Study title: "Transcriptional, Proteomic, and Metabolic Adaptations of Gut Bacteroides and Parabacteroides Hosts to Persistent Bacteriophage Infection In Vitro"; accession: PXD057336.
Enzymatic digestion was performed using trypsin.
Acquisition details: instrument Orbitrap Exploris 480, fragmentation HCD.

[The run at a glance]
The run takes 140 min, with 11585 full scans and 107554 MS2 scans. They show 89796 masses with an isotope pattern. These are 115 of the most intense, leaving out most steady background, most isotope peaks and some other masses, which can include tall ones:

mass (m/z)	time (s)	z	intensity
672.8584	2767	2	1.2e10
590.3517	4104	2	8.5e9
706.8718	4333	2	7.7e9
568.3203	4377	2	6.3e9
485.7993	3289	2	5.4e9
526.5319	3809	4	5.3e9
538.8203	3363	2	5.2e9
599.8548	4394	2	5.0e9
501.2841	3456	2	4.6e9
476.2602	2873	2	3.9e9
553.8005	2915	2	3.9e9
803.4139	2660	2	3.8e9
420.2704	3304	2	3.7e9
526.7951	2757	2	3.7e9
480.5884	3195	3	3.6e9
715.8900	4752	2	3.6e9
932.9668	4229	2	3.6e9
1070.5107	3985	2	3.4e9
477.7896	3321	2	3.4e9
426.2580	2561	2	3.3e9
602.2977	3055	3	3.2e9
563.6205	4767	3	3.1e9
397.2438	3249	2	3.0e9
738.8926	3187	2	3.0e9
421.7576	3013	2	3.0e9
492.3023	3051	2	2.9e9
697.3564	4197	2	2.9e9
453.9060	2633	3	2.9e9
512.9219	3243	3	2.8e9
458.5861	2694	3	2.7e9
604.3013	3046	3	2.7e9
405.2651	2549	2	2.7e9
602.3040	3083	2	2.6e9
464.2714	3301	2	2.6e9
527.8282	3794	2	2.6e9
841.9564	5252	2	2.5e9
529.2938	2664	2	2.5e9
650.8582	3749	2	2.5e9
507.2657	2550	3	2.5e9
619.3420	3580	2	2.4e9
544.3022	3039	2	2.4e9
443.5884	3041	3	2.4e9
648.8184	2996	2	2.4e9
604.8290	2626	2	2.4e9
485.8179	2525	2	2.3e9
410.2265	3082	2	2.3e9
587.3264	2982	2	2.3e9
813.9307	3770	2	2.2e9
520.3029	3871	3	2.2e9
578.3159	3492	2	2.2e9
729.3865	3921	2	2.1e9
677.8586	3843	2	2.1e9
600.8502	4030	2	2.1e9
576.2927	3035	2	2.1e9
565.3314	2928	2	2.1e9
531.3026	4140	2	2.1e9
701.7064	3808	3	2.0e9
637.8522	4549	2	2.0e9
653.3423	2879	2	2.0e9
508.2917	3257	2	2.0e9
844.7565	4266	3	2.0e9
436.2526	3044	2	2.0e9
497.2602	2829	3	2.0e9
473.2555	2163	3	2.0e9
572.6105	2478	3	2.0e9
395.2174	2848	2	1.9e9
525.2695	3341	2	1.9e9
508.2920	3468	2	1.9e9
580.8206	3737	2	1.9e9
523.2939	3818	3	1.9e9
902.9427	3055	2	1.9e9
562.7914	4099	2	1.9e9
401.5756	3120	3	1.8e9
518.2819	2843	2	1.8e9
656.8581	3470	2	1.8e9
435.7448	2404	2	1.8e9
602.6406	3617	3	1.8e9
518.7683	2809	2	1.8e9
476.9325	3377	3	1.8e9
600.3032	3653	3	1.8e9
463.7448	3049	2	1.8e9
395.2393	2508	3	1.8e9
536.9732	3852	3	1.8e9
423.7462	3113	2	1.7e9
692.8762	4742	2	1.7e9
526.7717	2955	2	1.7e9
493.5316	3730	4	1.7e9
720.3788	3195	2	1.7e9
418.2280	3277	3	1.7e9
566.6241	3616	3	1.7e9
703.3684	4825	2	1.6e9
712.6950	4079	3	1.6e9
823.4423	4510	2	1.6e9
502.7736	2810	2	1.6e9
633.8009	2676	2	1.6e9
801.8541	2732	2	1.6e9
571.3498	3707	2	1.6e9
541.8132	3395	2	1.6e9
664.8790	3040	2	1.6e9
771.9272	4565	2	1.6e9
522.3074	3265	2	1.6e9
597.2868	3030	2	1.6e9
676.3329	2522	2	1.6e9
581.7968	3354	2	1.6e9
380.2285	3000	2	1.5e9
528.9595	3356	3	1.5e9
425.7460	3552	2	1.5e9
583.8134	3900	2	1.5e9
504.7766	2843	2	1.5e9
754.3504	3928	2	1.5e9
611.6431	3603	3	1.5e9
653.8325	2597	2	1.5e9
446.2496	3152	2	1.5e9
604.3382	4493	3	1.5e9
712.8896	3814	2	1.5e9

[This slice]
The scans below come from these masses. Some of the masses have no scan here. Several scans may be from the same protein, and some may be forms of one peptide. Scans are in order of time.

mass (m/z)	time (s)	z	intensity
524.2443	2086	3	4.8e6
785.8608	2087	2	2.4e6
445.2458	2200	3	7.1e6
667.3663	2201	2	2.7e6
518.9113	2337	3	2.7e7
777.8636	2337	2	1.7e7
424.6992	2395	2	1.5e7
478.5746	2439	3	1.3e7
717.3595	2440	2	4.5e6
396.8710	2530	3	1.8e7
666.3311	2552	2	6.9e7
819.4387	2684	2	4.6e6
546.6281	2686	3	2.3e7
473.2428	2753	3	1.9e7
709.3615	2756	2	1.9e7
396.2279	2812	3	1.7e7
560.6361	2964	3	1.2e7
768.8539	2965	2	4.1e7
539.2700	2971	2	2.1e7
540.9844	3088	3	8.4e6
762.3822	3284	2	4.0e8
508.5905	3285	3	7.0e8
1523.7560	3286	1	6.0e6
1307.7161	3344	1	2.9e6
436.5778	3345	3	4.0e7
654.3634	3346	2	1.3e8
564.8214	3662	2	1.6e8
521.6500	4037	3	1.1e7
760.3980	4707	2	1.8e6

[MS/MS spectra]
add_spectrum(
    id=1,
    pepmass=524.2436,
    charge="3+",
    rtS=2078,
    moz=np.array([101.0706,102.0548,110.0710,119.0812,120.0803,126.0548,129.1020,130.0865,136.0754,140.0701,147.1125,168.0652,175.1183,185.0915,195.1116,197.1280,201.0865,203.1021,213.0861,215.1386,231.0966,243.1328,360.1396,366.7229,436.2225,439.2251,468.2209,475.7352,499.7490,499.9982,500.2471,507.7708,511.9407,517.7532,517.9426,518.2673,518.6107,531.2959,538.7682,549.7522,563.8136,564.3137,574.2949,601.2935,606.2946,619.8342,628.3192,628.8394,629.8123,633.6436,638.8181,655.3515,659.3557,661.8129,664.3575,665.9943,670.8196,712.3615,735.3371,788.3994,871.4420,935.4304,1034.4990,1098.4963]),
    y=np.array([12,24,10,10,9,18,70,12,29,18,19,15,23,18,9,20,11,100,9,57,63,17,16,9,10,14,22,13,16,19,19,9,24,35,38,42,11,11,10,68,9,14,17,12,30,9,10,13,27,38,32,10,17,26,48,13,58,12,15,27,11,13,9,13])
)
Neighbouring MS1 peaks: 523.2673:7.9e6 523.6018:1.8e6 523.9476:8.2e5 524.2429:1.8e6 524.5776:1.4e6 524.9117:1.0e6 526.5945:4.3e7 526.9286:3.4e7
Assignment: TEEIYM[Oxidation]EQNNKR
How sure: 99%
Next best: -
Peaks accounted for: a(2) (203.10), y(8)++ (549.75), b(2) (231.10), y(10)++ (670.82), y(8)-CH4SO++ (517.75), y(10)-CH4SO++ (638.82), y(9)++ (606.29), Imm-Y (136.08), y(6) (788.40), y(10)-H2O++ (661.81), Imm-E (102.05), y(1) (175.12), y(7)++ (468.22), y(5) (659.36), y(9)-CH4SO++ (574.29), b(3) (360.14), y(11)++ (735.34), y(8) (1098.50), y(7) (935.43), Imm-Q (101.07), y(4) (531.30), y(7)-CH4SO (871.44), y(7)-CH4SO++ (436.22), b(2)-H2O (213.09), y(8)-CH4SO (1034.50)

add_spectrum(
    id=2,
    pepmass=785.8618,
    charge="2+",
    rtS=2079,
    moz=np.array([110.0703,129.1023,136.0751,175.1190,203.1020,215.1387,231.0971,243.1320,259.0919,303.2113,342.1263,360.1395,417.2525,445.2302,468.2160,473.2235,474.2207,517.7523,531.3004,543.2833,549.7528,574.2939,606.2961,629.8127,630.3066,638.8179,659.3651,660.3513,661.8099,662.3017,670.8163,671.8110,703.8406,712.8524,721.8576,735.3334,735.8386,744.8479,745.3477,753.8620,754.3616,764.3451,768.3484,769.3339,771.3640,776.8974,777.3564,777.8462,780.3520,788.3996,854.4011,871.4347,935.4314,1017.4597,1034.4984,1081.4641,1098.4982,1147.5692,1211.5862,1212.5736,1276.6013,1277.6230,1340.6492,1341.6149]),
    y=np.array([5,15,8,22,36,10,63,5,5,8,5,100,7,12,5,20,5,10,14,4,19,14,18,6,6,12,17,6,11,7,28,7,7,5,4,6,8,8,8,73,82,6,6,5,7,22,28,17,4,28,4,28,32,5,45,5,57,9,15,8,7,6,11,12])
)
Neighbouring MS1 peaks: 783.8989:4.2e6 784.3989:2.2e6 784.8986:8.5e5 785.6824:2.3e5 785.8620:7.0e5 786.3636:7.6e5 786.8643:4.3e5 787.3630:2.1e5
Same neutral mass as scan 1, at another charge and at about the same time. Recurring here: scan 1's y(6), y(7), y(7)++, y(8), y(8)++, y(9)++, y(10)++ and y(11)++.
Assignment: TEEIYM[Oxidation]EQNNKR
How sure: 99%
Next best: -
Peaks accounted for: b(3) (360.14), precursor-CH4SO++ M+1 (754.36), precursor-CH4SO++ (753.86), b(2) (231.10), y(8) (1098.50), y(8)-CH4SO (1034.50), a(2) (203.10), y(7) (935.43), y(6) (788.40), precursor-NH3++ (777.36), y(10)++ (670.82), y(7)-CH4SO (871.43), y(1) (175.12), b(4) (473.22), y(8)++ (549.75), y(9)++ (606.30), y(5) (659.37), y(9) (1211.59), y(4) (531.30), y(9)-CH4SO++ (574.29), y(10)-CH4SO++ (638.82), a(4) (445.23), y(10)-H2O++ (661.81), y(8)-CH4SO++ (517.75), internal-EI-CO (215.14), y(2) (303.21), y(11)++ M+1 (735.84), Imm-Y (136.08), y(10)-NH3++ (662.30), y(3) (417.25), y(6)-NH3 (771.36), y(11)++ (735.33), y(7)++ (468.22), internal-EI (243.13), internal-EE (259.09), y(8)-NH3 (1081.46), b(3)-H2O (342.13)

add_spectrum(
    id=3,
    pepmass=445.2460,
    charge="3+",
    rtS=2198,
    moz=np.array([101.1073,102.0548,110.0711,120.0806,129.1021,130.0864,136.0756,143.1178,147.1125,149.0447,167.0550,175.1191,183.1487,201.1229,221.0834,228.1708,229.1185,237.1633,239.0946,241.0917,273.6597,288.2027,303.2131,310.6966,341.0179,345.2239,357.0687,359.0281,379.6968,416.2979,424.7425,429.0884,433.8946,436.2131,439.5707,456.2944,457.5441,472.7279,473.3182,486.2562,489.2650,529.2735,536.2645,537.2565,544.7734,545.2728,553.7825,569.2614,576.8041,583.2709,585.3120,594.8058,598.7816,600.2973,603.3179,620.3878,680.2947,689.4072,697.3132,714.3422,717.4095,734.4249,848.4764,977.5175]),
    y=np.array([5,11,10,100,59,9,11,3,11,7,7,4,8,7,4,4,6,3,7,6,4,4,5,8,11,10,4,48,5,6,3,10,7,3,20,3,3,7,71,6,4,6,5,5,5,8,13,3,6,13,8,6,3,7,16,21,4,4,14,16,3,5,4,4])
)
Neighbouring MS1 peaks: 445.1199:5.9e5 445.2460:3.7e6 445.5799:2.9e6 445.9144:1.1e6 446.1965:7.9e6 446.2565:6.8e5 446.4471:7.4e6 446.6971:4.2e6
Assignment: KVEENNFGIRK
How sure: 99%
Next best: -
Peaks accounted for: Imm-F (120.08), y(4) (473.32), y(1)-H2O (129.10), y(5) (620.39), precursor-NH3+++ (439.57), b(6) (714.34), y(10)++ (603.32), b(6)-NH3 (697.31), b(5)-NH3 (583.27), y(9)++ (553.78), y(1) (147.11), Imm-E (102.05), y(1)-NH3 (130.09), y(5)++ (310.70), y(9)-NH3++ (545.27), b(10)-H2O++ (585.31), b(5) (600.30), internal-VE-CO (201.12), b(4) (486.26), y(10)-NH3++ (594.81), y(3) (416.30), internal-VE (229.12), y(2) (303.21), y(6) (734.42), y(9)-H2O++ (544.77), a(1) (101.11), y(8)++ (489.27), y(8) (977.52), y(7) (848.48), b(2) (228.17), y(4)-NH3 (456.29), y(6)-NH3 (717.41), y(7)++ (424.74), y(4)++ (237.16)

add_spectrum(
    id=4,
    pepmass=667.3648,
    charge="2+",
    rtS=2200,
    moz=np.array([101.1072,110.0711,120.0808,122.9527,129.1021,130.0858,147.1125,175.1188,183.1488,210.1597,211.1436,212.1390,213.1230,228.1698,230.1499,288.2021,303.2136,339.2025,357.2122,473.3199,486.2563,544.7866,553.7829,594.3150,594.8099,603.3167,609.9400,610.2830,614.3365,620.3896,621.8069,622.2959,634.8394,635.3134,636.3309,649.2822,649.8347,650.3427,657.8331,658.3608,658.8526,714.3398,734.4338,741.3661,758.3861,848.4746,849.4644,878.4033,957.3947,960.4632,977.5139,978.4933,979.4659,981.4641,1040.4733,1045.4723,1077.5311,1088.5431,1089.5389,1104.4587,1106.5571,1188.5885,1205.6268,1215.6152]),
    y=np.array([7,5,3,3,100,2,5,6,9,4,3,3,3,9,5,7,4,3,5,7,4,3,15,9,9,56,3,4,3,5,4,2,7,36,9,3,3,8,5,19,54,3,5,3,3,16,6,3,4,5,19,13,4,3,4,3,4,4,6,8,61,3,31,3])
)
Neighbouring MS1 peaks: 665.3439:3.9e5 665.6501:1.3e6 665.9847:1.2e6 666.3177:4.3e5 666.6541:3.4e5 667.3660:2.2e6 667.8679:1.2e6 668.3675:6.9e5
The same neutral mass as scan 3, in a different charge state and at about the same time. Shared peaks include scan 3's y(2), y(4), y(5), y(6), y(7), y(8), y(9)++ and y(10)++.
Assignment: KVEENNFGIRK
How sure: 99%
Next best: -
Peaks accounted for: y(1)-H2O (129.10), y(9) (1106.56), y(10)++ (603.32), precursor-NH3++ (658.85), y(10) (1205.63), y(8) (977.51), precursor-H2O++ (658.36), y(7) (848.47), y(9)++ (553.78), y(10)-NH3++ (594.81), b(2) (228.17), b(10)++ (594.32), a(1) (101.11), y(4) (473.32), y(9)-NH3 (1089.54), y(1) (147.11), y(6) (734.43), y(5) (620.39), b(3) (357.21), y(2) (303.21), y(9)-H2O (1088.54), b(4) (486.26), b(2)-H2O (210.16), b(2)-NH3 (211.14), Imm-F (120.08), b(3)-H2O (339.20), b(6) (714.34), y(10)-NH3 (1188.59), y(1)-NH3 (130.09)

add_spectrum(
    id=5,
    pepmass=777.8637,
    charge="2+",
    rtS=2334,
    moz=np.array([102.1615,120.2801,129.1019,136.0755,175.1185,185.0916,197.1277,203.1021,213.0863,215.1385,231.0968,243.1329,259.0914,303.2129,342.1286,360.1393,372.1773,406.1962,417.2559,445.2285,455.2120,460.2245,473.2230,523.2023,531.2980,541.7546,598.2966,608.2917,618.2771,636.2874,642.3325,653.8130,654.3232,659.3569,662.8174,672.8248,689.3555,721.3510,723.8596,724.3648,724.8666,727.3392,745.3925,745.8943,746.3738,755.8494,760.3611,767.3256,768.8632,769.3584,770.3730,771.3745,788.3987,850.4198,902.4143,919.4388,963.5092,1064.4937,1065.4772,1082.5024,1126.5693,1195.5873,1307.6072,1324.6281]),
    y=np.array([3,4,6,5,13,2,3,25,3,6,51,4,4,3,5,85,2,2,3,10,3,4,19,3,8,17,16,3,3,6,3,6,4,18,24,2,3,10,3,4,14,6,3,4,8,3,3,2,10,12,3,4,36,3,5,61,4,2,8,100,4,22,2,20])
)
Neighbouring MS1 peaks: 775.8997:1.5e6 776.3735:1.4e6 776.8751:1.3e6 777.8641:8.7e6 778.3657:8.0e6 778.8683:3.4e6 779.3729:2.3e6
Compared with scan 1, the neutral mass is about 16.00 Da lighter. The peaks in common include scan 1's b(2), b(3), y(1), y(4), y(5) and y(6). Moved by the same mass, divided by the ion's charge: scan 1's y(7) to 919.44, y(7)++ to 460.22, y(8) to 1082.50, y(8)++ to 541.75, y(9)++ to 598.30.
Assignment: TEEIYMEQNNKR
How sure: 99%
Next best: -
Peaks accounted for: y(8) (1082.50), b(3) (360.14), y(7) (919.44), b(2) (231.10), y(6) (788.40), a(2) (203.10), y(10)++ (662.82), y(9) (1195.59), y(10) (1324.63), b(4) (473.22), y(5) (659.36), y(8)++ (541.75), y(9)++ (598.30), y(1) (175.12), precursor-H2O++ M+1 (769.36), a(4) (445.23), precursor-H2O++ (768.86), y(8)-NH3 (1065.48), y(4) (531.30), y(11)++ (727.34), y(10)-H2O++ (653.81), b(5) (636.29), internal-EI-CO (215.14), Imm-Y (136.08), y(7)-NH3 (902.41), b(3)-H2O (342.13), y(6)-NH3 (771.37), internal-EI (243.13), internal-EE (259.09), y(7)++ (460.22), b(4)-H2O (455.21), a(5) (608.29), b(5)-H2O (618.28), y(3) (417.26), b(2)-H2O (213.09), y(5)-NH3 (642.33), y(2) (303.21), y(10)-NH3 (1307.61), internal-EIY (406.20), internal-EEI (372.18), b(6) (767.33), y(8)-H2O (1064.49)

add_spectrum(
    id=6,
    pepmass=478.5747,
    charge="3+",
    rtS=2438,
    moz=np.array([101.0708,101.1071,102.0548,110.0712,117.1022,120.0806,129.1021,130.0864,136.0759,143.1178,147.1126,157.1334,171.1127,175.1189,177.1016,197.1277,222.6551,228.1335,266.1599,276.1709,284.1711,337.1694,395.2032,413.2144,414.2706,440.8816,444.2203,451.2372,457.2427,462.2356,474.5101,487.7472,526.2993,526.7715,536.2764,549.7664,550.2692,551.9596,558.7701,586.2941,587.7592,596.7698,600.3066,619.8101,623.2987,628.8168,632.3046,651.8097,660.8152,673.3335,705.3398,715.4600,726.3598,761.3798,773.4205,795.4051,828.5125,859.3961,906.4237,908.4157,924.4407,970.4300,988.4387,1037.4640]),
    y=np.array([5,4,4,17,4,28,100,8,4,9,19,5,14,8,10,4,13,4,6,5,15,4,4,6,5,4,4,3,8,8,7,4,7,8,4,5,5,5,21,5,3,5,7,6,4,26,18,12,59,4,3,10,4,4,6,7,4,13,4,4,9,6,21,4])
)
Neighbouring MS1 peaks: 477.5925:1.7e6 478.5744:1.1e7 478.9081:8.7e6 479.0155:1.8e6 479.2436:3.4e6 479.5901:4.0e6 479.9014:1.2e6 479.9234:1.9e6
Assignment: LGFKEGEM[Oxidation]IEHK
How sure: 99%
Next best: -
Peaks accounted for: y(1)-H2O (129.10), y(11)++ (660.82), Imm-F (120.08), y(11)-CH4SO++ (628.82), y(9)++ (558.77), y(8) (988.44), y(1) (147.11), y(10)++ (632.30), Imm-H (110.07), y(2) (284.17), b(2) (171.11), y(7) (859.40), y(11)-H2O++ (651.81), y(8)-CH4SO (924.44), a(2) (143.12), y(1)-NH3 (130.09), precursor-CH4SO+++ (457.24), internal-GFKE (462.24), y(9)-CH4SO++ (526.77), y(10)-CH4SO++ (600.31), y(4) (526.30), y(3) (413.21), y(2)-H2O (266.16), y(8)-H2O (970.43), y(9)-H2O++ M+1 (550.27), internal-FK (276.17), y(9)-H2O++ (549.77), y(3)-H2O (395.20), Imm-E (102.05), y(5)++ (337.17), y(10)-H2O++ (623.30), b(7) (761.38), b(8) (908.42), y(11)+++ (440.88), y(5) (673.33), Imm-K (101.11)

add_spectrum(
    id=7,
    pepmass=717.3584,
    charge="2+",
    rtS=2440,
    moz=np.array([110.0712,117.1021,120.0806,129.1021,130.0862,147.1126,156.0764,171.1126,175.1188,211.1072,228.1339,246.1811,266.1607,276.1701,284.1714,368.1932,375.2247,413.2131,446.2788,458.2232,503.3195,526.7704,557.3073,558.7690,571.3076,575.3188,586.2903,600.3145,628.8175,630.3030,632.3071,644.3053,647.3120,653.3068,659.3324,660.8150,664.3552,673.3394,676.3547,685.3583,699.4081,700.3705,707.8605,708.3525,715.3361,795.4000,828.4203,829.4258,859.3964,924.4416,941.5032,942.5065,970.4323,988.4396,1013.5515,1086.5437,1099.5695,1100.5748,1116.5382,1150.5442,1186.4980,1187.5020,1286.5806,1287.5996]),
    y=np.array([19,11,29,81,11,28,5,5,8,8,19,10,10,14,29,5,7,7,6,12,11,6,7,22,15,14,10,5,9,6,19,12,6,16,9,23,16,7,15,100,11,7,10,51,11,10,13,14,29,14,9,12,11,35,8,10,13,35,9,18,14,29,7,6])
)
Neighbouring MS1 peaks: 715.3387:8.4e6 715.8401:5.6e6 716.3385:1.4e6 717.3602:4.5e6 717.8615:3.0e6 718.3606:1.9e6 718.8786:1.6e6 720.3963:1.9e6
Same neutral mass as scan 6, at another charge and at about the same time. The peaks in common include that scan's y(2), y(3), y(5), y(7), y(8), y(9)++, y(10)++ and y(11)++.
Assignment: LGFKEGEM[Oxidation]IEHK
How sure: 99%
Next best: -
Peaks accounted for: precursor-CH4SO++ (685.36), y(1)-H2O (129.10), precursor-H2O++ (708.35), y(8) (988.44), y(2) (284.17), Imm-F (120.08), y(7) (859.40), y(1) (147.11), y(11)++ (660.82), y(9)++ (558.77), Imm-H (110.07), y(10)++ (632.31), b(10) (1150.54), b(5) (575.32), y(8)-CH4SO (924.44), b(11)++ (644.31), y(8)-H2O (970.43), y(1)-NH3 (130.09), y(7)-CH4SO (795.40), b(10)-CH4SO (1086.54), y(2)-H2O (266.16), y(11)-CH4SO++ (628.82), y(9) (1116.54), y(3) (413.21), y(5) (673.34), b(5)-H2O (557.31), b(4) (446.28), b(11) (1287.60), y(9)-CH4SO++ (526.77), b(2) (171.11)

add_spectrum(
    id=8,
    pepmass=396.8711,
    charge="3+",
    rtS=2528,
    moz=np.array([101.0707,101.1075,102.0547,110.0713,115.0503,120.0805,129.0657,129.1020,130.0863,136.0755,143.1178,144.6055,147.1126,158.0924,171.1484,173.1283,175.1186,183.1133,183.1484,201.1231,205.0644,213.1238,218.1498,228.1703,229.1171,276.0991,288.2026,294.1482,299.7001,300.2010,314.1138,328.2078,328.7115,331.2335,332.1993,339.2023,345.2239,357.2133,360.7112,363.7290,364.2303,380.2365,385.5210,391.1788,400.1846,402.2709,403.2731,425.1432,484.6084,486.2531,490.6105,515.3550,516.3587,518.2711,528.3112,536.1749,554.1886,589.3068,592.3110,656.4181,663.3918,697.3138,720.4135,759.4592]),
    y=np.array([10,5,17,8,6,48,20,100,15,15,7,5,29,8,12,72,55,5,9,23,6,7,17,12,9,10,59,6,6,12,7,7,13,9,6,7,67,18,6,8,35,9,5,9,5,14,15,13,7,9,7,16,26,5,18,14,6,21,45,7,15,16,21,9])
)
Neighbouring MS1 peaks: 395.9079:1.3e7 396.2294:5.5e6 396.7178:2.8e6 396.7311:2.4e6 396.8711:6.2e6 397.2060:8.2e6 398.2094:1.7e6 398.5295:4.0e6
Compared with scan 4, the neutral mass is about 145.12 Da lighter. Shared peaks include scan 4's b(2), b(3) and b(4). Shifted by that mass: scan 4's y(6) to 589.31 (y(5) here).
Assignment: KVEENN[Ammonia-loss]FGIR
How sure: 55%
Next best: KVEEN[Ammonia-loss]NFGIR (20%)
Peaks accounted for (best match): y(3) (345.22), y(2) (288.20), y(1) (175.12), Imm-F (120.08), y(5) (589.31), b(3) (357.21), Imm-E (102.05), b(6) (697.31), b(2) (228.17), b(4) (486.25), y(1)-NH3 (158.09), b(3)-H2O (339.20), a(1) (101.11), y(2)++ (144.61)

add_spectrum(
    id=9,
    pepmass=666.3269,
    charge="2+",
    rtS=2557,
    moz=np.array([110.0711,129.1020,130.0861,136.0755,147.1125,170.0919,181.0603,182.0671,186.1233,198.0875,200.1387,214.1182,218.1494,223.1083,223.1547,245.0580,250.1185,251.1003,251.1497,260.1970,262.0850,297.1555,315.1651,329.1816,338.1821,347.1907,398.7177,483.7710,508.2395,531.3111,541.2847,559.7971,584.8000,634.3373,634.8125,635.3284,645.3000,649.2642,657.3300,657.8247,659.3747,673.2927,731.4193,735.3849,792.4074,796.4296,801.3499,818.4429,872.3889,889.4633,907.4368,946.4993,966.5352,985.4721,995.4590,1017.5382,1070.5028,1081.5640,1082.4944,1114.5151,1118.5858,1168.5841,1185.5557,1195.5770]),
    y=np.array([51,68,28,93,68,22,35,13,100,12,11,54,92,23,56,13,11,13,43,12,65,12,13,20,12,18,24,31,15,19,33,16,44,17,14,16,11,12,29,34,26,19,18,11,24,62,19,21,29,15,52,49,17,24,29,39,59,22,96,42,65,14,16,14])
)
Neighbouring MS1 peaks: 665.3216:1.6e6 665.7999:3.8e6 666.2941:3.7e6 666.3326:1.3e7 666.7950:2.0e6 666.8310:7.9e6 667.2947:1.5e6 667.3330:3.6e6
Assignment: YSDGLHQAIEAK
How sure: 90%
Next best: -
Peaks accounted for: Imm-Y (136.08), y(2) (218.15), y(1)-H2O (129.10), y(1) (147.11), y(7) (796.43), internal-LH-CO (223.15), Imm-H (110.07), y(11)++ (584.80), internal-LH (251.15), b(10) (1114.52), precursor-NH3++ (657.82), y(10)++ (541.28), y(9)++ (483.77), precursor-H2O++ (657.33), b(8) (872.39), y(1)-NH3 (130.09), y(6) (659.37), b(9) (985.47), y(7)++ (398.72), a(2) (223.11), y(10) (1081.56), y(3)-H2O (329.18), b(6) (673.29), b(7) (801.35), y(5) (531.31), y(3) (347.19), y(9) (966.54), b(11) (1185.56), y(11) (1168.58), b(2) (251.10), y(2)-H2O (200.14), a(6) (645.30)

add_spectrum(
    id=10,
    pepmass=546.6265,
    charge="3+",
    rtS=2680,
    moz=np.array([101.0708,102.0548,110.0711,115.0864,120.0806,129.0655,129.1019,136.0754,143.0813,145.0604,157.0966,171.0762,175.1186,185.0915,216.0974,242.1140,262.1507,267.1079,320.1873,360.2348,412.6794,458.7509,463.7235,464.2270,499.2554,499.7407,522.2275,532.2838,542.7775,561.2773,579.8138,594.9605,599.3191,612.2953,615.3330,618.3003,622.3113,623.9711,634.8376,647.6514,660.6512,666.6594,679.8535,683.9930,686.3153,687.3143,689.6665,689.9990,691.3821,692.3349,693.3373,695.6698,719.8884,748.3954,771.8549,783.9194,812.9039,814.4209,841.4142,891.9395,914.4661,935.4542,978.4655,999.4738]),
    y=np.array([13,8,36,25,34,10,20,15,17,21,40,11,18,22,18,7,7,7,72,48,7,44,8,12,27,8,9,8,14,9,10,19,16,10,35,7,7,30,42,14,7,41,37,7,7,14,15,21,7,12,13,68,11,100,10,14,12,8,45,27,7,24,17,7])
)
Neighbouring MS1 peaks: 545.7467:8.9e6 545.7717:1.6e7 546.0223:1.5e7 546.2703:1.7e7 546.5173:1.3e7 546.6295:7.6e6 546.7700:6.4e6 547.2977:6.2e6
Assignment: AAGGLAIIGTERHESR
How sure: 99%
Next best: -
Peaks accounted for: y(14)++ (748.40), y(11)++ (634.84), Imm-H (110.07), a(2) (115.09), y(1) (175.12), b(2) (143.08), y(10)++ (599.32), y(9)++ (542.78), y(15)++ (783.92), y(13)++ (719.89), Imm-E (102.05), y(2) (262.15), y(12)++ (691.38)

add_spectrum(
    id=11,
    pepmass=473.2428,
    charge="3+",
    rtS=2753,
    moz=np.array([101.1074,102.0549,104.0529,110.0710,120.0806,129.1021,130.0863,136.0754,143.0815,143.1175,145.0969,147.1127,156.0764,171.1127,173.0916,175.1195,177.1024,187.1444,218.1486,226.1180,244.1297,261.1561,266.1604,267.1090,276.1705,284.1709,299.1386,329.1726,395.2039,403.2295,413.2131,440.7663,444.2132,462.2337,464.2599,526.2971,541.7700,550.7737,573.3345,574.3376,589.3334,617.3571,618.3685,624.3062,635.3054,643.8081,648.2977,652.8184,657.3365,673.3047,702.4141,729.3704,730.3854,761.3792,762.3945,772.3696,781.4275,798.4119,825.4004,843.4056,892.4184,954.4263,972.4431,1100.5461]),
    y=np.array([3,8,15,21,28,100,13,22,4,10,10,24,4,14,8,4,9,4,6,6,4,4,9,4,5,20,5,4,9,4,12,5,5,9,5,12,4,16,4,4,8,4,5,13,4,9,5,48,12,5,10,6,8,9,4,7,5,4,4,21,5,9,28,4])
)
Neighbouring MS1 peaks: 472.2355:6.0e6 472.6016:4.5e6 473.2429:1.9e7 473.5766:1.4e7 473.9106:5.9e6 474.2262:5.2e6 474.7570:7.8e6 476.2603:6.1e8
Against scan 7, this peptide measures about 16.00 Da lighter. Recurring here: scan 7's b(2), y(1), y(2) and y(3). Shifted by that mass, divided by the ion's charge: that scan's y(5) to 657.34, y(7) to 843.41, y(8) to 972.44, y(9) to 1100.55, y(9)++ to 550.77.
Assignment: LGFKEGEMIEHK
How sure: 99%
Next best: -
Peaks accounted for: y(1)-H2O (129.10), y(11)++ (652.82), Imm-F (120.08), y(8) (972.44), y(1) (147.11), y(7) (843.41), Imm-H (110.07), y(2) (284.17), y(9)++ (550.77), Imm-M (104.05), b(2) (171.11), y(1)-NH3 (130.09), y(10)++ (624.31), y(4) (526.30), y(3) (413.21), y(5) (657.34), a(2) (143.12), y(11)-H2O++ (643.81), b(7) (761.38), y(2)-H2O (266.16), y(8)-H2O (954.43), y(3)-H2O (395.20), internal-GFKE (462.23), Imm-E (102.05), b(8) (892.42), internal-FK (276.17), y(9) (1100.55), internal-EH (267.11), y(9)-H2O++ (541.77), y(5)++ (329.17), Imm-K (101.11)

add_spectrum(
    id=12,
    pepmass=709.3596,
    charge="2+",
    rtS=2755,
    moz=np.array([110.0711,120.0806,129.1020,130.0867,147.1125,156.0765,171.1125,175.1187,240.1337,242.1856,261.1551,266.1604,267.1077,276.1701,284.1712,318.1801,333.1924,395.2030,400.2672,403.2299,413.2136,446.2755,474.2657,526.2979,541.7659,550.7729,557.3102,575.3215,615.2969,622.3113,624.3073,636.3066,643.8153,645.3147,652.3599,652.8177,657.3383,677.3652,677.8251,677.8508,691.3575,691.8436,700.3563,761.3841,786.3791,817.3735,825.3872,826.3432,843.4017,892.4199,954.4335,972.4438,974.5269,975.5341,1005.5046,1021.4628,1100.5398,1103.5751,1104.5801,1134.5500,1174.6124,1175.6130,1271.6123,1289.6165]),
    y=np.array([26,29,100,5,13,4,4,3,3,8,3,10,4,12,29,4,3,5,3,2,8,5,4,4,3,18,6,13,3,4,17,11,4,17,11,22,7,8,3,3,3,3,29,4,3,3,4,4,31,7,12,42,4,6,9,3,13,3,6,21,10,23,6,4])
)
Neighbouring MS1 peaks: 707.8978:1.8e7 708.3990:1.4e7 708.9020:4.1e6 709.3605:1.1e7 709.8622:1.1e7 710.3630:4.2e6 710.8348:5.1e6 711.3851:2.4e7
The same neutral mass as scan 11, at another charge and at about the same time. Shared peaks include scan 11's y(4), y(5), y(7), y(8), y(9), y(9)++, y(10)++ and y(11)++.
Assignment: LGFKEGEMIEHK
How sure: 99%
Next best: -
Peaks accounted for: y(1)-H2O (129.10), y(8) (972.44), y(7) (843.40), y(2) (284.17), Imm-F (120.08), precursor-H2O++ (700.36), Imm-H (110.07), y(11)++ (652.82), b(10) (1134.55), y(9)++ (550.77), y(10)++ (624.31), y(1) (147.11), b(5) (575.32), y(9) (1100.54), internal-FK (276.17), y(8)-H2O (954.43), b(11)++ (636.31), y(2)-H2O (266.16), b(9) (1005.50), y(3) (413.21), b(8) (892.42), y(5) (657.34), b(11) (1271.61), b(5)-H2O (557.31), y(1)-NH3 (130.09), y(3)-H2O (395.20), b(4) (446.28), b(7) (761.38), y(4) (526.30), internal-EH (267.11), b(2) (171.11), y(7)-H2O (825.39), b(3) (318.18), y(11)-H2O++ (643.82), y(6) (786.38), internal-GFK (333.19), y(9)-H2O++ (541.77), y(10)-H2O++ (615.30)

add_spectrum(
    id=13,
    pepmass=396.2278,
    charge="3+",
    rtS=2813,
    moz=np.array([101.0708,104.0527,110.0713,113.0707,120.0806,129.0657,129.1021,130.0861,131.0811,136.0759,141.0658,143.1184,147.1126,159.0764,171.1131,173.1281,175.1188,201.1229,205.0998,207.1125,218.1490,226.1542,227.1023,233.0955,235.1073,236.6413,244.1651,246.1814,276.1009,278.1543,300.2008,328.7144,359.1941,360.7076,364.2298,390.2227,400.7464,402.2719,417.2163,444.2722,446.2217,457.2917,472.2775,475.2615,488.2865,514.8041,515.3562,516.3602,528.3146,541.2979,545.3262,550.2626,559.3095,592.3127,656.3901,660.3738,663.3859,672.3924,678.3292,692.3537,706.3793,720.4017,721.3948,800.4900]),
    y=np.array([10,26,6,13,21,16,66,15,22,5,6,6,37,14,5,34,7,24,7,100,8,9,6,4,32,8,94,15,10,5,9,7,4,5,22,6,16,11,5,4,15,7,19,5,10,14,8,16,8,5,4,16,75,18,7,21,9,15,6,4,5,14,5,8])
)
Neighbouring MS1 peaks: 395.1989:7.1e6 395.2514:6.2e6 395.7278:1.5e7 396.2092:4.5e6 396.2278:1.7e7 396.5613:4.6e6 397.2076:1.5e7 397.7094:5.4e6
Assignment: GTDIKLSPEVK
How sure: 99%
Next best: -
Peaks accounted for: y(5) (559.31), y(1)-H2O (129.10), y(1) (147.11), a(2) (131.08), y(4) (472.28), y(7)++ (400.75), y(6) (672.39), y(2) (246.18), y(1)-NH3 (130.09), y(9)++ (514.80), b(2) (159.08), y(4)++ (236.64), y(7) (800.49), y(8)++ (457.29), b(2)-H2O (141.07), precursor-H2O+++ (390.22), y(5)-H2O (541.30)

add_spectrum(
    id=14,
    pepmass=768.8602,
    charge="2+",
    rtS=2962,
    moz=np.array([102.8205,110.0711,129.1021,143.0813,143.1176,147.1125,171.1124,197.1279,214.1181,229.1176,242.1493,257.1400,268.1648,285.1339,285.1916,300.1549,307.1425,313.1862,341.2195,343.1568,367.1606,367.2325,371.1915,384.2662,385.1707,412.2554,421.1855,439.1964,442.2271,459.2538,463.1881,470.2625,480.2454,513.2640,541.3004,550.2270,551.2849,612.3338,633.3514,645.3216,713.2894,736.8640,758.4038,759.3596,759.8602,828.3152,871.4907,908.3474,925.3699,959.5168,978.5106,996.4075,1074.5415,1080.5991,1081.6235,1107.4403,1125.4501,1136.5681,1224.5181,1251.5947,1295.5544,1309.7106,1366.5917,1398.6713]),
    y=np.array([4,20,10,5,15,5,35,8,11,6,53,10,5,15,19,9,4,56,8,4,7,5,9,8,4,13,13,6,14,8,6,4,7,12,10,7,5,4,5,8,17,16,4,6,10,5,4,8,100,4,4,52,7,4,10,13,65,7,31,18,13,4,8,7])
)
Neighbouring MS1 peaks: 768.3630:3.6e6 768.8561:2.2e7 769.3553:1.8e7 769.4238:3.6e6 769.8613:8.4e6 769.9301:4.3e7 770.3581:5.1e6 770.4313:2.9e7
Assignment: VAAAVEAPDYENC[Carbamidomethyl]K
How sure: 90%
Next best: -
Peaks accounted for: y(7) (925.37), y(9) (1125.45), b(4) (313.19), b(3) (242.15), y(8) (996.41), b(2) (171.11), y(10) (1224.52), a(4) (285.19), y(5) (713.29), a(2) (143.12), y(3) (421.19), y(11) (1295.55), y(9)-H2O (1107.44), b(5) (412.26), internal-AAA (214.12), y(1)-H2O (129.10), b(6) (541.30), internal-AVE (300.15), internal-AAVE (371.19), y(12) (1366.59), y(7)-NH3 (908.35), y(4) (550.23), internal-VE (229.12), y(7)++ (463.19), internal-AA (143.08), y(6) (828.32), y(1) (147.11), b(7) (612.33), y(2) (307.14)

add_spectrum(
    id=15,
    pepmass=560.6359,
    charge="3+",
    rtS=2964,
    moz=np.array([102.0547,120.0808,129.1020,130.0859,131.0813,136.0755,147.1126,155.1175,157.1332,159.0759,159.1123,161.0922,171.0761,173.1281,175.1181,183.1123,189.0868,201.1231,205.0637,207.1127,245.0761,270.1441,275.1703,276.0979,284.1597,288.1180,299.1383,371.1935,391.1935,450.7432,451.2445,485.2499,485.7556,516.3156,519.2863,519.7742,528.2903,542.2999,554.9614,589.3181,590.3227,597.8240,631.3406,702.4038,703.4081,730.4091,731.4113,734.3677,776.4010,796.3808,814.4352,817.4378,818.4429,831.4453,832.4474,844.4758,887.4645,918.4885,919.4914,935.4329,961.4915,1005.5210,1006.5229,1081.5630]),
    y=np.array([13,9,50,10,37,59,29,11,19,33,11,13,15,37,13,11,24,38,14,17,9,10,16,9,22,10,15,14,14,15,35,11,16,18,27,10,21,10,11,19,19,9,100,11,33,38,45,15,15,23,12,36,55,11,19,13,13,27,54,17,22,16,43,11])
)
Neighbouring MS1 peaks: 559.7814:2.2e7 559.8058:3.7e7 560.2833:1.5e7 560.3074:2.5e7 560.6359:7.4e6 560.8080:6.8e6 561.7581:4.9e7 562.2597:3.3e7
Assignment: KDELLTNYAIKSER
How sure: 98%
Next best: -
Peaks accounted for: Imm-Y (136.08), y(6) (703.41), y(4) (519.29), y(10)-NH3++ (589.32), y(13)++ (776.40), y(3) (391.19), Imm-E (102.05), y(1) (175.12), b(7) (814.44), y(9) (1081.56), precursor-NH3+++ (554.96), y(10)++ (597.82)
Probable co-eluting peptide: LSTSVDGALGAK, charge 2, m/z 559.81; its peaks: y(1) (147.11), b(2) (201.12), y(3) (275.17), y(6) (516.32), y(7) (631.34), y(8) (730.41), y(9) (817.44), y(10) (918.49), y(11) (1005.52)

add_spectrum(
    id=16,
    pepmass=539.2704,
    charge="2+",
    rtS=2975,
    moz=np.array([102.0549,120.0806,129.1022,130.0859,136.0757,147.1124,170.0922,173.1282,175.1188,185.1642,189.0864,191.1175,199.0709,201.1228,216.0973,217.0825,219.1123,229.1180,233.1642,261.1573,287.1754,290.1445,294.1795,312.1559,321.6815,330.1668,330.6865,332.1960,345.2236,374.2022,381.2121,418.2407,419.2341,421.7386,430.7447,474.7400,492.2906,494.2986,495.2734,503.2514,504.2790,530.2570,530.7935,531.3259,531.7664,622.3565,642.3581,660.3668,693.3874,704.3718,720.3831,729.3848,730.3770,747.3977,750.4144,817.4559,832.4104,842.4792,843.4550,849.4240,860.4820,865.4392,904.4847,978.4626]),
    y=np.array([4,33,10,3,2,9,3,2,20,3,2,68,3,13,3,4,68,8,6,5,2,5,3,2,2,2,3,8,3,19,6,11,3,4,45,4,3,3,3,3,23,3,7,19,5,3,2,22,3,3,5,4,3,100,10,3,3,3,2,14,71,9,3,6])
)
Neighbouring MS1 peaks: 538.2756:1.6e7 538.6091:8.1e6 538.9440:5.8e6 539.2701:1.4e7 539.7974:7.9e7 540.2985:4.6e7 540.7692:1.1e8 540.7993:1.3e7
Assignment: VEENNFGIR
How sure: 99%
Next best: -
Peaks accounted for: Imm-F (120.08), y(1) (175.12), y(7) (849.42), a(2) (201.12), b(2) (229.12), y(8) (978.46), y(6) (720.38), Imm-E (102.05), y(3) (345.22), y(4) (492.29), a(3) (330.17)
Probable co-eluting peptide: AFLSEIKDR, charge 2, m/z 539.80; its peaks: b(2) (219.11), y(2) (290.14), b(3) (332.20), y(3) (418.24), y(4) (531.33), y(5) (660.37), y(6) (747.40), y(7) (860.48)

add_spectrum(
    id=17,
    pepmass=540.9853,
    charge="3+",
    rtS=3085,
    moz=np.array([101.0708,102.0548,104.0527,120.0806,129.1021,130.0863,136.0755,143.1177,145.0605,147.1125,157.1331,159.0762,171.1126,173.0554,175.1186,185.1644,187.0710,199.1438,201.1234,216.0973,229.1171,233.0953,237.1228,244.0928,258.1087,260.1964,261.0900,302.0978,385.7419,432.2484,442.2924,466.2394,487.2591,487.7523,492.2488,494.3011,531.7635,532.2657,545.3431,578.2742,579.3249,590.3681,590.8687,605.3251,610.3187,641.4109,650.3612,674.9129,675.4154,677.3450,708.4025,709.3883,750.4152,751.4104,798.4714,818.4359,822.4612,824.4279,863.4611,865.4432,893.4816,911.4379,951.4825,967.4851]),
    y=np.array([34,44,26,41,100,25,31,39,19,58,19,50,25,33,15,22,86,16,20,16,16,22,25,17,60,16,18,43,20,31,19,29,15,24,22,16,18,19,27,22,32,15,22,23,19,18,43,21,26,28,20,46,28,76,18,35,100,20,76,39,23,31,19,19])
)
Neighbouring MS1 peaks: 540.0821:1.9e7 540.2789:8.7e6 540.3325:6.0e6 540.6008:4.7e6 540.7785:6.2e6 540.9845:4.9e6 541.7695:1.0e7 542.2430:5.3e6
Assignment: LAKKDELLTNYAIK selected as M+1
How sure: 90%
Next best: -
Peaks accounted for: y(1)-H2O (129.10), y(1) (147.11), y(6) (709.39), Imm-E (102.05), Imm-Y (136.08), y(1)-NH3 (130.09), a(2) (157.13), b(7) (798.47), y(2) (260.20), y(4) (494.30)

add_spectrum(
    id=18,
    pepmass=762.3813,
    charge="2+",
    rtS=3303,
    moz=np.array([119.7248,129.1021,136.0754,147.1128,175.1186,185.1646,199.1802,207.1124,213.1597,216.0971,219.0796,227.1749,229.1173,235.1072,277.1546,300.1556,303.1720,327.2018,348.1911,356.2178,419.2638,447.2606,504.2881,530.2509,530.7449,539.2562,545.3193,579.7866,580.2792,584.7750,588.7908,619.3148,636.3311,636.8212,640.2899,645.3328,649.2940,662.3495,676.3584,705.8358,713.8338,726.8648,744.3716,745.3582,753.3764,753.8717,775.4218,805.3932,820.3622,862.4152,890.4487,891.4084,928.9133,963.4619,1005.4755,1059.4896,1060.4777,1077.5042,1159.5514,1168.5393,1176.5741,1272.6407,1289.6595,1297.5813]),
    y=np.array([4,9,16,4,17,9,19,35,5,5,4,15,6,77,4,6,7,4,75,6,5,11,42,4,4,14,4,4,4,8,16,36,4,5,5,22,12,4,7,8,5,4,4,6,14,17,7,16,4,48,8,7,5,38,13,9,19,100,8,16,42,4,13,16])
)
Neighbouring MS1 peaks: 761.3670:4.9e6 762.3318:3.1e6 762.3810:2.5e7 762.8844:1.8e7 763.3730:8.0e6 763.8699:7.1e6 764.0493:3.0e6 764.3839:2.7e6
Assignment: LLEYDDVMNKQR
How sure: 99%
Next best: -
Peaks accounted for: a(2) (199.18), y(1) (175.12), precursor-NH3++ (753.87), Imm-Y (136.08), y(9) (1168.54), y(10) (1297.58), b(2) (227.17), precursor-H2O++ (753.38), y(8) (1005.48), y(10)++ (649.29), y(7) (890.45), y(11)++ (705.84), y(9)++ (584.78), y(6) (775.42), y(5) (676.36), b(3) (356.22), y(10)-H2O++ (640.29), y(4) (545.32)

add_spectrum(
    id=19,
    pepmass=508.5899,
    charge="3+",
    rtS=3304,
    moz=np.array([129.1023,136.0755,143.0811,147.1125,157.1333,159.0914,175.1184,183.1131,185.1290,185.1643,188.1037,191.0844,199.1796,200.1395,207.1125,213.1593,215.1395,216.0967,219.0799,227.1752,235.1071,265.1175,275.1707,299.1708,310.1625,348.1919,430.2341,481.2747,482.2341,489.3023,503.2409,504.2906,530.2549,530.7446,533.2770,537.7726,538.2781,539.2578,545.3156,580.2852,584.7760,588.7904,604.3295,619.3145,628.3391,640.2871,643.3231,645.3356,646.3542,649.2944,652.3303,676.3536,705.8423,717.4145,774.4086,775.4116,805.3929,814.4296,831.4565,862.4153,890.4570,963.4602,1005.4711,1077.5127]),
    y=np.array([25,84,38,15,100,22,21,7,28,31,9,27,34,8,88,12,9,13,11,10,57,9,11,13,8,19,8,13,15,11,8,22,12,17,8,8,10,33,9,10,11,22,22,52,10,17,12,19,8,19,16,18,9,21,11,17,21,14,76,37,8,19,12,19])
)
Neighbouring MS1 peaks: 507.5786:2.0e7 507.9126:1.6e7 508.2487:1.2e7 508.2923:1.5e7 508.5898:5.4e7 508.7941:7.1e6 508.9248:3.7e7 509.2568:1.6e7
The same neutral mass as scan 18, at another charge and at about the same time. The peaks in common include that scan's y(4), y(5), y(6), y(7), y(8), y(9)++, y(10)++ and y(11)++.
Assignment: LLEYDDVMNKQR
How sure: 99%
Next best: -
Peaks accounted for: Imm-Y (136.08), a(2) (199.18), y(1) (175.12), y(10)++ (649.29), y(5) (676.35), y(6) (775.41), y(10)-H2O++ (640.29), y(8) (1005.47), y(9)++ (584.78), b(2) (227.18), y(11)++ (705.84), y(4) (545.32), y(8)++ (503.24), y(7) (890.46)
Probable co-eluting peptide: AINLDTIQK, charge 2, m/z 508.29; its peaks: y(1) (147.11), b(2) (185.13), y(2) (275.17), b(3) (299.17), y(4) (489.30), y(5) (604.33), y(6) (717.41), y(7) (831.46)

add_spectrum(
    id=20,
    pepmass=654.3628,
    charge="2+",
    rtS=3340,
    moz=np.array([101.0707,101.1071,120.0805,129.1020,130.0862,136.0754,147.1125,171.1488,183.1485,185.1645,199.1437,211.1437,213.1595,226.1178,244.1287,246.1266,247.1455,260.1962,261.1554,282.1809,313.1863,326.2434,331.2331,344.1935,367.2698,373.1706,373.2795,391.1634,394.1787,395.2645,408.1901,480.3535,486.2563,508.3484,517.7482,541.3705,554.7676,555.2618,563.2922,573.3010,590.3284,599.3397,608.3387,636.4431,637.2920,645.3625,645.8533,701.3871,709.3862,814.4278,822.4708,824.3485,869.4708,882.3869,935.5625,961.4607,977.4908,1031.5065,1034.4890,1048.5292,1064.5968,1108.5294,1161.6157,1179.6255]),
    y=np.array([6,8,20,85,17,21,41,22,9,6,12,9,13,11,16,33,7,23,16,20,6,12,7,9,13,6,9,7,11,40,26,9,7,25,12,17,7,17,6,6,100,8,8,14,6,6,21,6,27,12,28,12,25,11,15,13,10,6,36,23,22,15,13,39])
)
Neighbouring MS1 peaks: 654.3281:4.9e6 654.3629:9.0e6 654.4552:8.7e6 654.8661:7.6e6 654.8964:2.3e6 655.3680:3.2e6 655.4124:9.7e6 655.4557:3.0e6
Against scan 15, the neutral mass is about 372.17 Da lighter. The peaks in common include scan 15's b(7). Shifted by that mass: scan 15's y(4) to 147.11 (y(1) here), y(6) to 331.23 (y(3) here), y(9) to 709.39 (y(6) here).
Assignment: KDELLTNYAIK
How sure: 99%
Next best: -
Peaks accounted for: y(1)-H2O (129.10), y(1) (147.11), y(10) (1179.63), y(7) (822.47), y(6) (709.39), y(2) (260.20), b(9) (1048.53), y(9) (1064.60), precursor-NH3++ (645.85), Imm-Y (136.08), y(1)-NH3 (130.09), b(2) (244.13), y(8) (935.56), b(10) (1161.62), b(7) (814.43), b(2)-H2O (226.12), b(8) (977.49), b(5) (599.34), a(1) (101.11), y(5) (608.34), b(4) (486.26), y(3) (331.23), b(3) (373.17), precursor-H2O++ (645.36), b(9)-NH3 (1031.51)

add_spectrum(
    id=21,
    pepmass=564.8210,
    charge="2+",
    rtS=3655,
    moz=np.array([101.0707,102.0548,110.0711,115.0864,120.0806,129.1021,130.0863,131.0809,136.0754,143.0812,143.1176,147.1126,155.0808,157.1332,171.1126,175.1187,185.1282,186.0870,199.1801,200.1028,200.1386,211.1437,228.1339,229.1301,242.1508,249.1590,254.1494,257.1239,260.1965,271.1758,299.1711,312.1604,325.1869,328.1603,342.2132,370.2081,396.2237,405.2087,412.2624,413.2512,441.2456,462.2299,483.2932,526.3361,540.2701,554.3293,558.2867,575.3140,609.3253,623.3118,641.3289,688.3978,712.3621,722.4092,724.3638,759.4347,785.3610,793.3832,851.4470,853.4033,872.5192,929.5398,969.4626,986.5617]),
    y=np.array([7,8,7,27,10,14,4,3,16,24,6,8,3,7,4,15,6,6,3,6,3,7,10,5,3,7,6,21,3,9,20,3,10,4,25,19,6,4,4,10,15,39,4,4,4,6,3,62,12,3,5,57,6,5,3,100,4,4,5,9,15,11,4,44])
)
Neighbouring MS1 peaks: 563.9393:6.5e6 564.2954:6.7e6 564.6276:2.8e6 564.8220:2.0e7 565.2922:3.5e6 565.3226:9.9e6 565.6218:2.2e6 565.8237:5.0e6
Assignment: AAGGLAIIGTER
How sure: 99%
Next best: -
Peaks accounted for: y(7) (759.43), y(5) (575.31), y(6) (688.40), y(10) (986.56), y(4) (462.23), a(2) (115.09), a(5) (342.21), b(2) (143.08), b(4) (257.12), internal-AGGL (299.17), b(5) (370.21), b(6) (441.25), y(1) (175.12), y(8) (872.52), y(9) (929.54), a(6) (413.25), internal-GGL (228.13), Imm-E (102.05), internal-LA-CO (157.13), internal-GL-CO (143.12), internal-LA (185.13), b(7) (554.33), b(3) (200.10), internal-AGG (186.09), a(4) (229.13), a(7) (526.34), y(3) (405.21), internal-GL (171.11), internal-GLA (242.15), y(5)-NH3 (558.29)
Probable co-eluting peptide: KGPEQTAQEIGEYLK, charge 3, m/z 564.29; its peaks: y(1) (147.11), y(2) (260.20), y(5) (609.33), b(6) (641.33), b(7) (712.36), y(6) (722.41), y(7) (851.45), b(9) (969.46)

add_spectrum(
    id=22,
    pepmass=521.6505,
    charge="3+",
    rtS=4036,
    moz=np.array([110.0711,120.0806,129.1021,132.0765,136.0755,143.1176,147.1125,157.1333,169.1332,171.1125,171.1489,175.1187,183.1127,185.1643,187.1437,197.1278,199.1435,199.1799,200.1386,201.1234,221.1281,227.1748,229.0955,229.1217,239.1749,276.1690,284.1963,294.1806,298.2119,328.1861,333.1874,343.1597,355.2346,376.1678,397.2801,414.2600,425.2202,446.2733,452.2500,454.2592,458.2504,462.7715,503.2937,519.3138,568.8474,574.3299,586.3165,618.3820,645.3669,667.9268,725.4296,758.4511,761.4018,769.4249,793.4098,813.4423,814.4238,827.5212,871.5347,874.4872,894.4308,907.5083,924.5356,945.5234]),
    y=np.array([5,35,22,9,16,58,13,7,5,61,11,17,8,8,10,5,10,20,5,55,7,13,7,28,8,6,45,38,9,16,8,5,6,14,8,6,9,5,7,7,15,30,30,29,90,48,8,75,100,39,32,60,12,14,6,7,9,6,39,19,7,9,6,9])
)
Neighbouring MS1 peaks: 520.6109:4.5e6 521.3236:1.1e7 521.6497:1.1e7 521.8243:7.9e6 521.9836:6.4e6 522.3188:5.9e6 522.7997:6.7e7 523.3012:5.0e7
Assignment: LDVVVIPTNRPIAR
How sure: 99%
Next best: -
Peaks accounted for: y(10)++ (568.85), y(11)++ (618.38), a(2) (201.12), y(13)++ (725.43), y(8)++ (462.77), y(9)++ (519.31), y(1) (175.12), b(3) (328.19), internal-VVV (298.21), y(8)-NH3 (907.51), y(8)-NH3++ (454.26), y(8) (924.54)

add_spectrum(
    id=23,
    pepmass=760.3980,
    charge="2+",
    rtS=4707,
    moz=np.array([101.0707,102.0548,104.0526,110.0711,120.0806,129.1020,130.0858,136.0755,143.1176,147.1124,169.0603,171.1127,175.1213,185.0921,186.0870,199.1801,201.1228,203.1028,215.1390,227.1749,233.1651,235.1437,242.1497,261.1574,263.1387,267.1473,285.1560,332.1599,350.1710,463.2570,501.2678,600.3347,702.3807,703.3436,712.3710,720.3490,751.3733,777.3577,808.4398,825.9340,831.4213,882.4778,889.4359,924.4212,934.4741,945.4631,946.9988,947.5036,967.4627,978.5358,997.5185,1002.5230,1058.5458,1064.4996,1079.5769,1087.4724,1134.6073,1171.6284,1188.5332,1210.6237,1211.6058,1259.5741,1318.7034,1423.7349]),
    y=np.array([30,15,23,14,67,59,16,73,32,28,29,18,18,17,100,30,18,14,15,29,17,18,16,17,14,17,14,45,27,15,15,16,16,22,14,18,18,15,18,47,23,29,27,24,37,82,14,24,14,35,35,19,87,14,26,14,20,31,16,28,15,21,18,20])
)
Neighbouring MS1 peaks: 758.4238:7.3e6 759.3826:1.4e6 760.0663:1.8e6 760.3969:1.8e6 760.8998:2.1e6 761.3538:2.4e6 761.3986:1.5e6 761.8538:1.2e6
Assignment: AGLSGTVTIATNMAGR
How sure: 90%
Next best: -
Peaks accounted for: y(9) (934.47), a(2) (101.07), Imm-M (104.05), y(11) (1134.61), y(1) (175.12), y(7) (720.35), b(3) (242.15)
Probable co-eluting peptide: VYATYFDGDFPAR, charge 2, m/z 761.35; its peaks: b(2) (263.14), y(7) (777.36), y(8) (924.42), y(10) (1188.53), y(11) (1259.57)

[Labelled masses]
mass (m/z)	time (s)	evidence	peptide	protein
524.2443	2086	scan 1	TEEIYM[Oxidation]EQNNKR	secA
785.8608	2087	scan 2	TEEIYM[Oxidation]EQNNKR	secA
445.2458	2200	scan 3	KVEENNFGIRK	secA
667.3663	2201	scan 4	KVEENNFGIRK	secA
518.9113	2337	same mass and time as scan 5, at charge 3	TEEIYMEQNNKR	secA
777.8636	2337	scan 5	TEEIYMEQNNKR	secA
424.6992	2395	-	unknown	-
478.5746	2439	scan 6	LGFKEGEM[Oxidation]IEHK	secA
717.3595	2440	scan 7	LGFKEGEM[Oxidation]IEHK	secA
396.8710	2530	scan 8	KVEENN[Ammonia-loss]FGIR (uncertain)	secA, if the peptide is right
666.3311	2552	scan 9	YSDGLHQAIEAK	secA
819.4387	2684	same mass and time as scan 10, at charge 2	AAGGLAIIGTERHESR	secA
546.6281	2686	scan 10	AAGGLAIIGTERHESR	secA
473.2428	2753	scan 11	LGFKEGEMIEHK	secA
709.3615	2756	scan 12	LGFKEGEMIEHK	secA
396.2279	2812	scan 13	GTDIKLSPEVK	secA
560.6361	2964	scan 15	KDELLTNYAIKSER	secA
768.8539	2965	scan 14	VAAAVEAPDYENC[Carbamidomethyl]K	secA
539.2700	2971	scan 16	VEENNFGIR	secA
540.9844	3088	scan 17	LAKKDELLTNYAIK selected as M+1	secA
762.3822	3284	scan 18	LLEYDDVMNKQR	secA
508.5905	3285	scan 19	LLEYDDVMNKQR	secA
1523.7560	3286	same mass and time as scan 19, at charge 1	LLEYDDVMNKQR	secA
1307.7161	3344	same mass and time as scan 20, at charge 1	KDELLTNYAIK	secA
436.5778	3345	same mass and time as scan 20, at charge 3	KDELLTNYAIK	secA
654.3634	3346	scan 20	KDELLTNYAIK	secA
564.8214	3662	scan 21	AAGGLAIIGTER	secA
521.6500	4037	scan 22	LDVVVIPTNRPIAR	secA
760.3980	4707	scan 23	AGLSGTVTIATNMAGR	secA

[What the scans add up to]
- Scans 1, 2, 3, 4, 5, 6, 7, 9, 10, 11, 12, 13, 14, 15, 16, 17, 18, 19, 20, 21, 22 and 23: 15 peptides of Protein translocase subunit SecA (secA, A0AAQ0LVM8, Bacteroides intestinalis). These scans cover residues 399-410, 473-489, 532-543, 590-603, 677-719, 764-775, 787-797, 799-810 and 838-851 of its 1098 residues. Scan 8 may belong here too.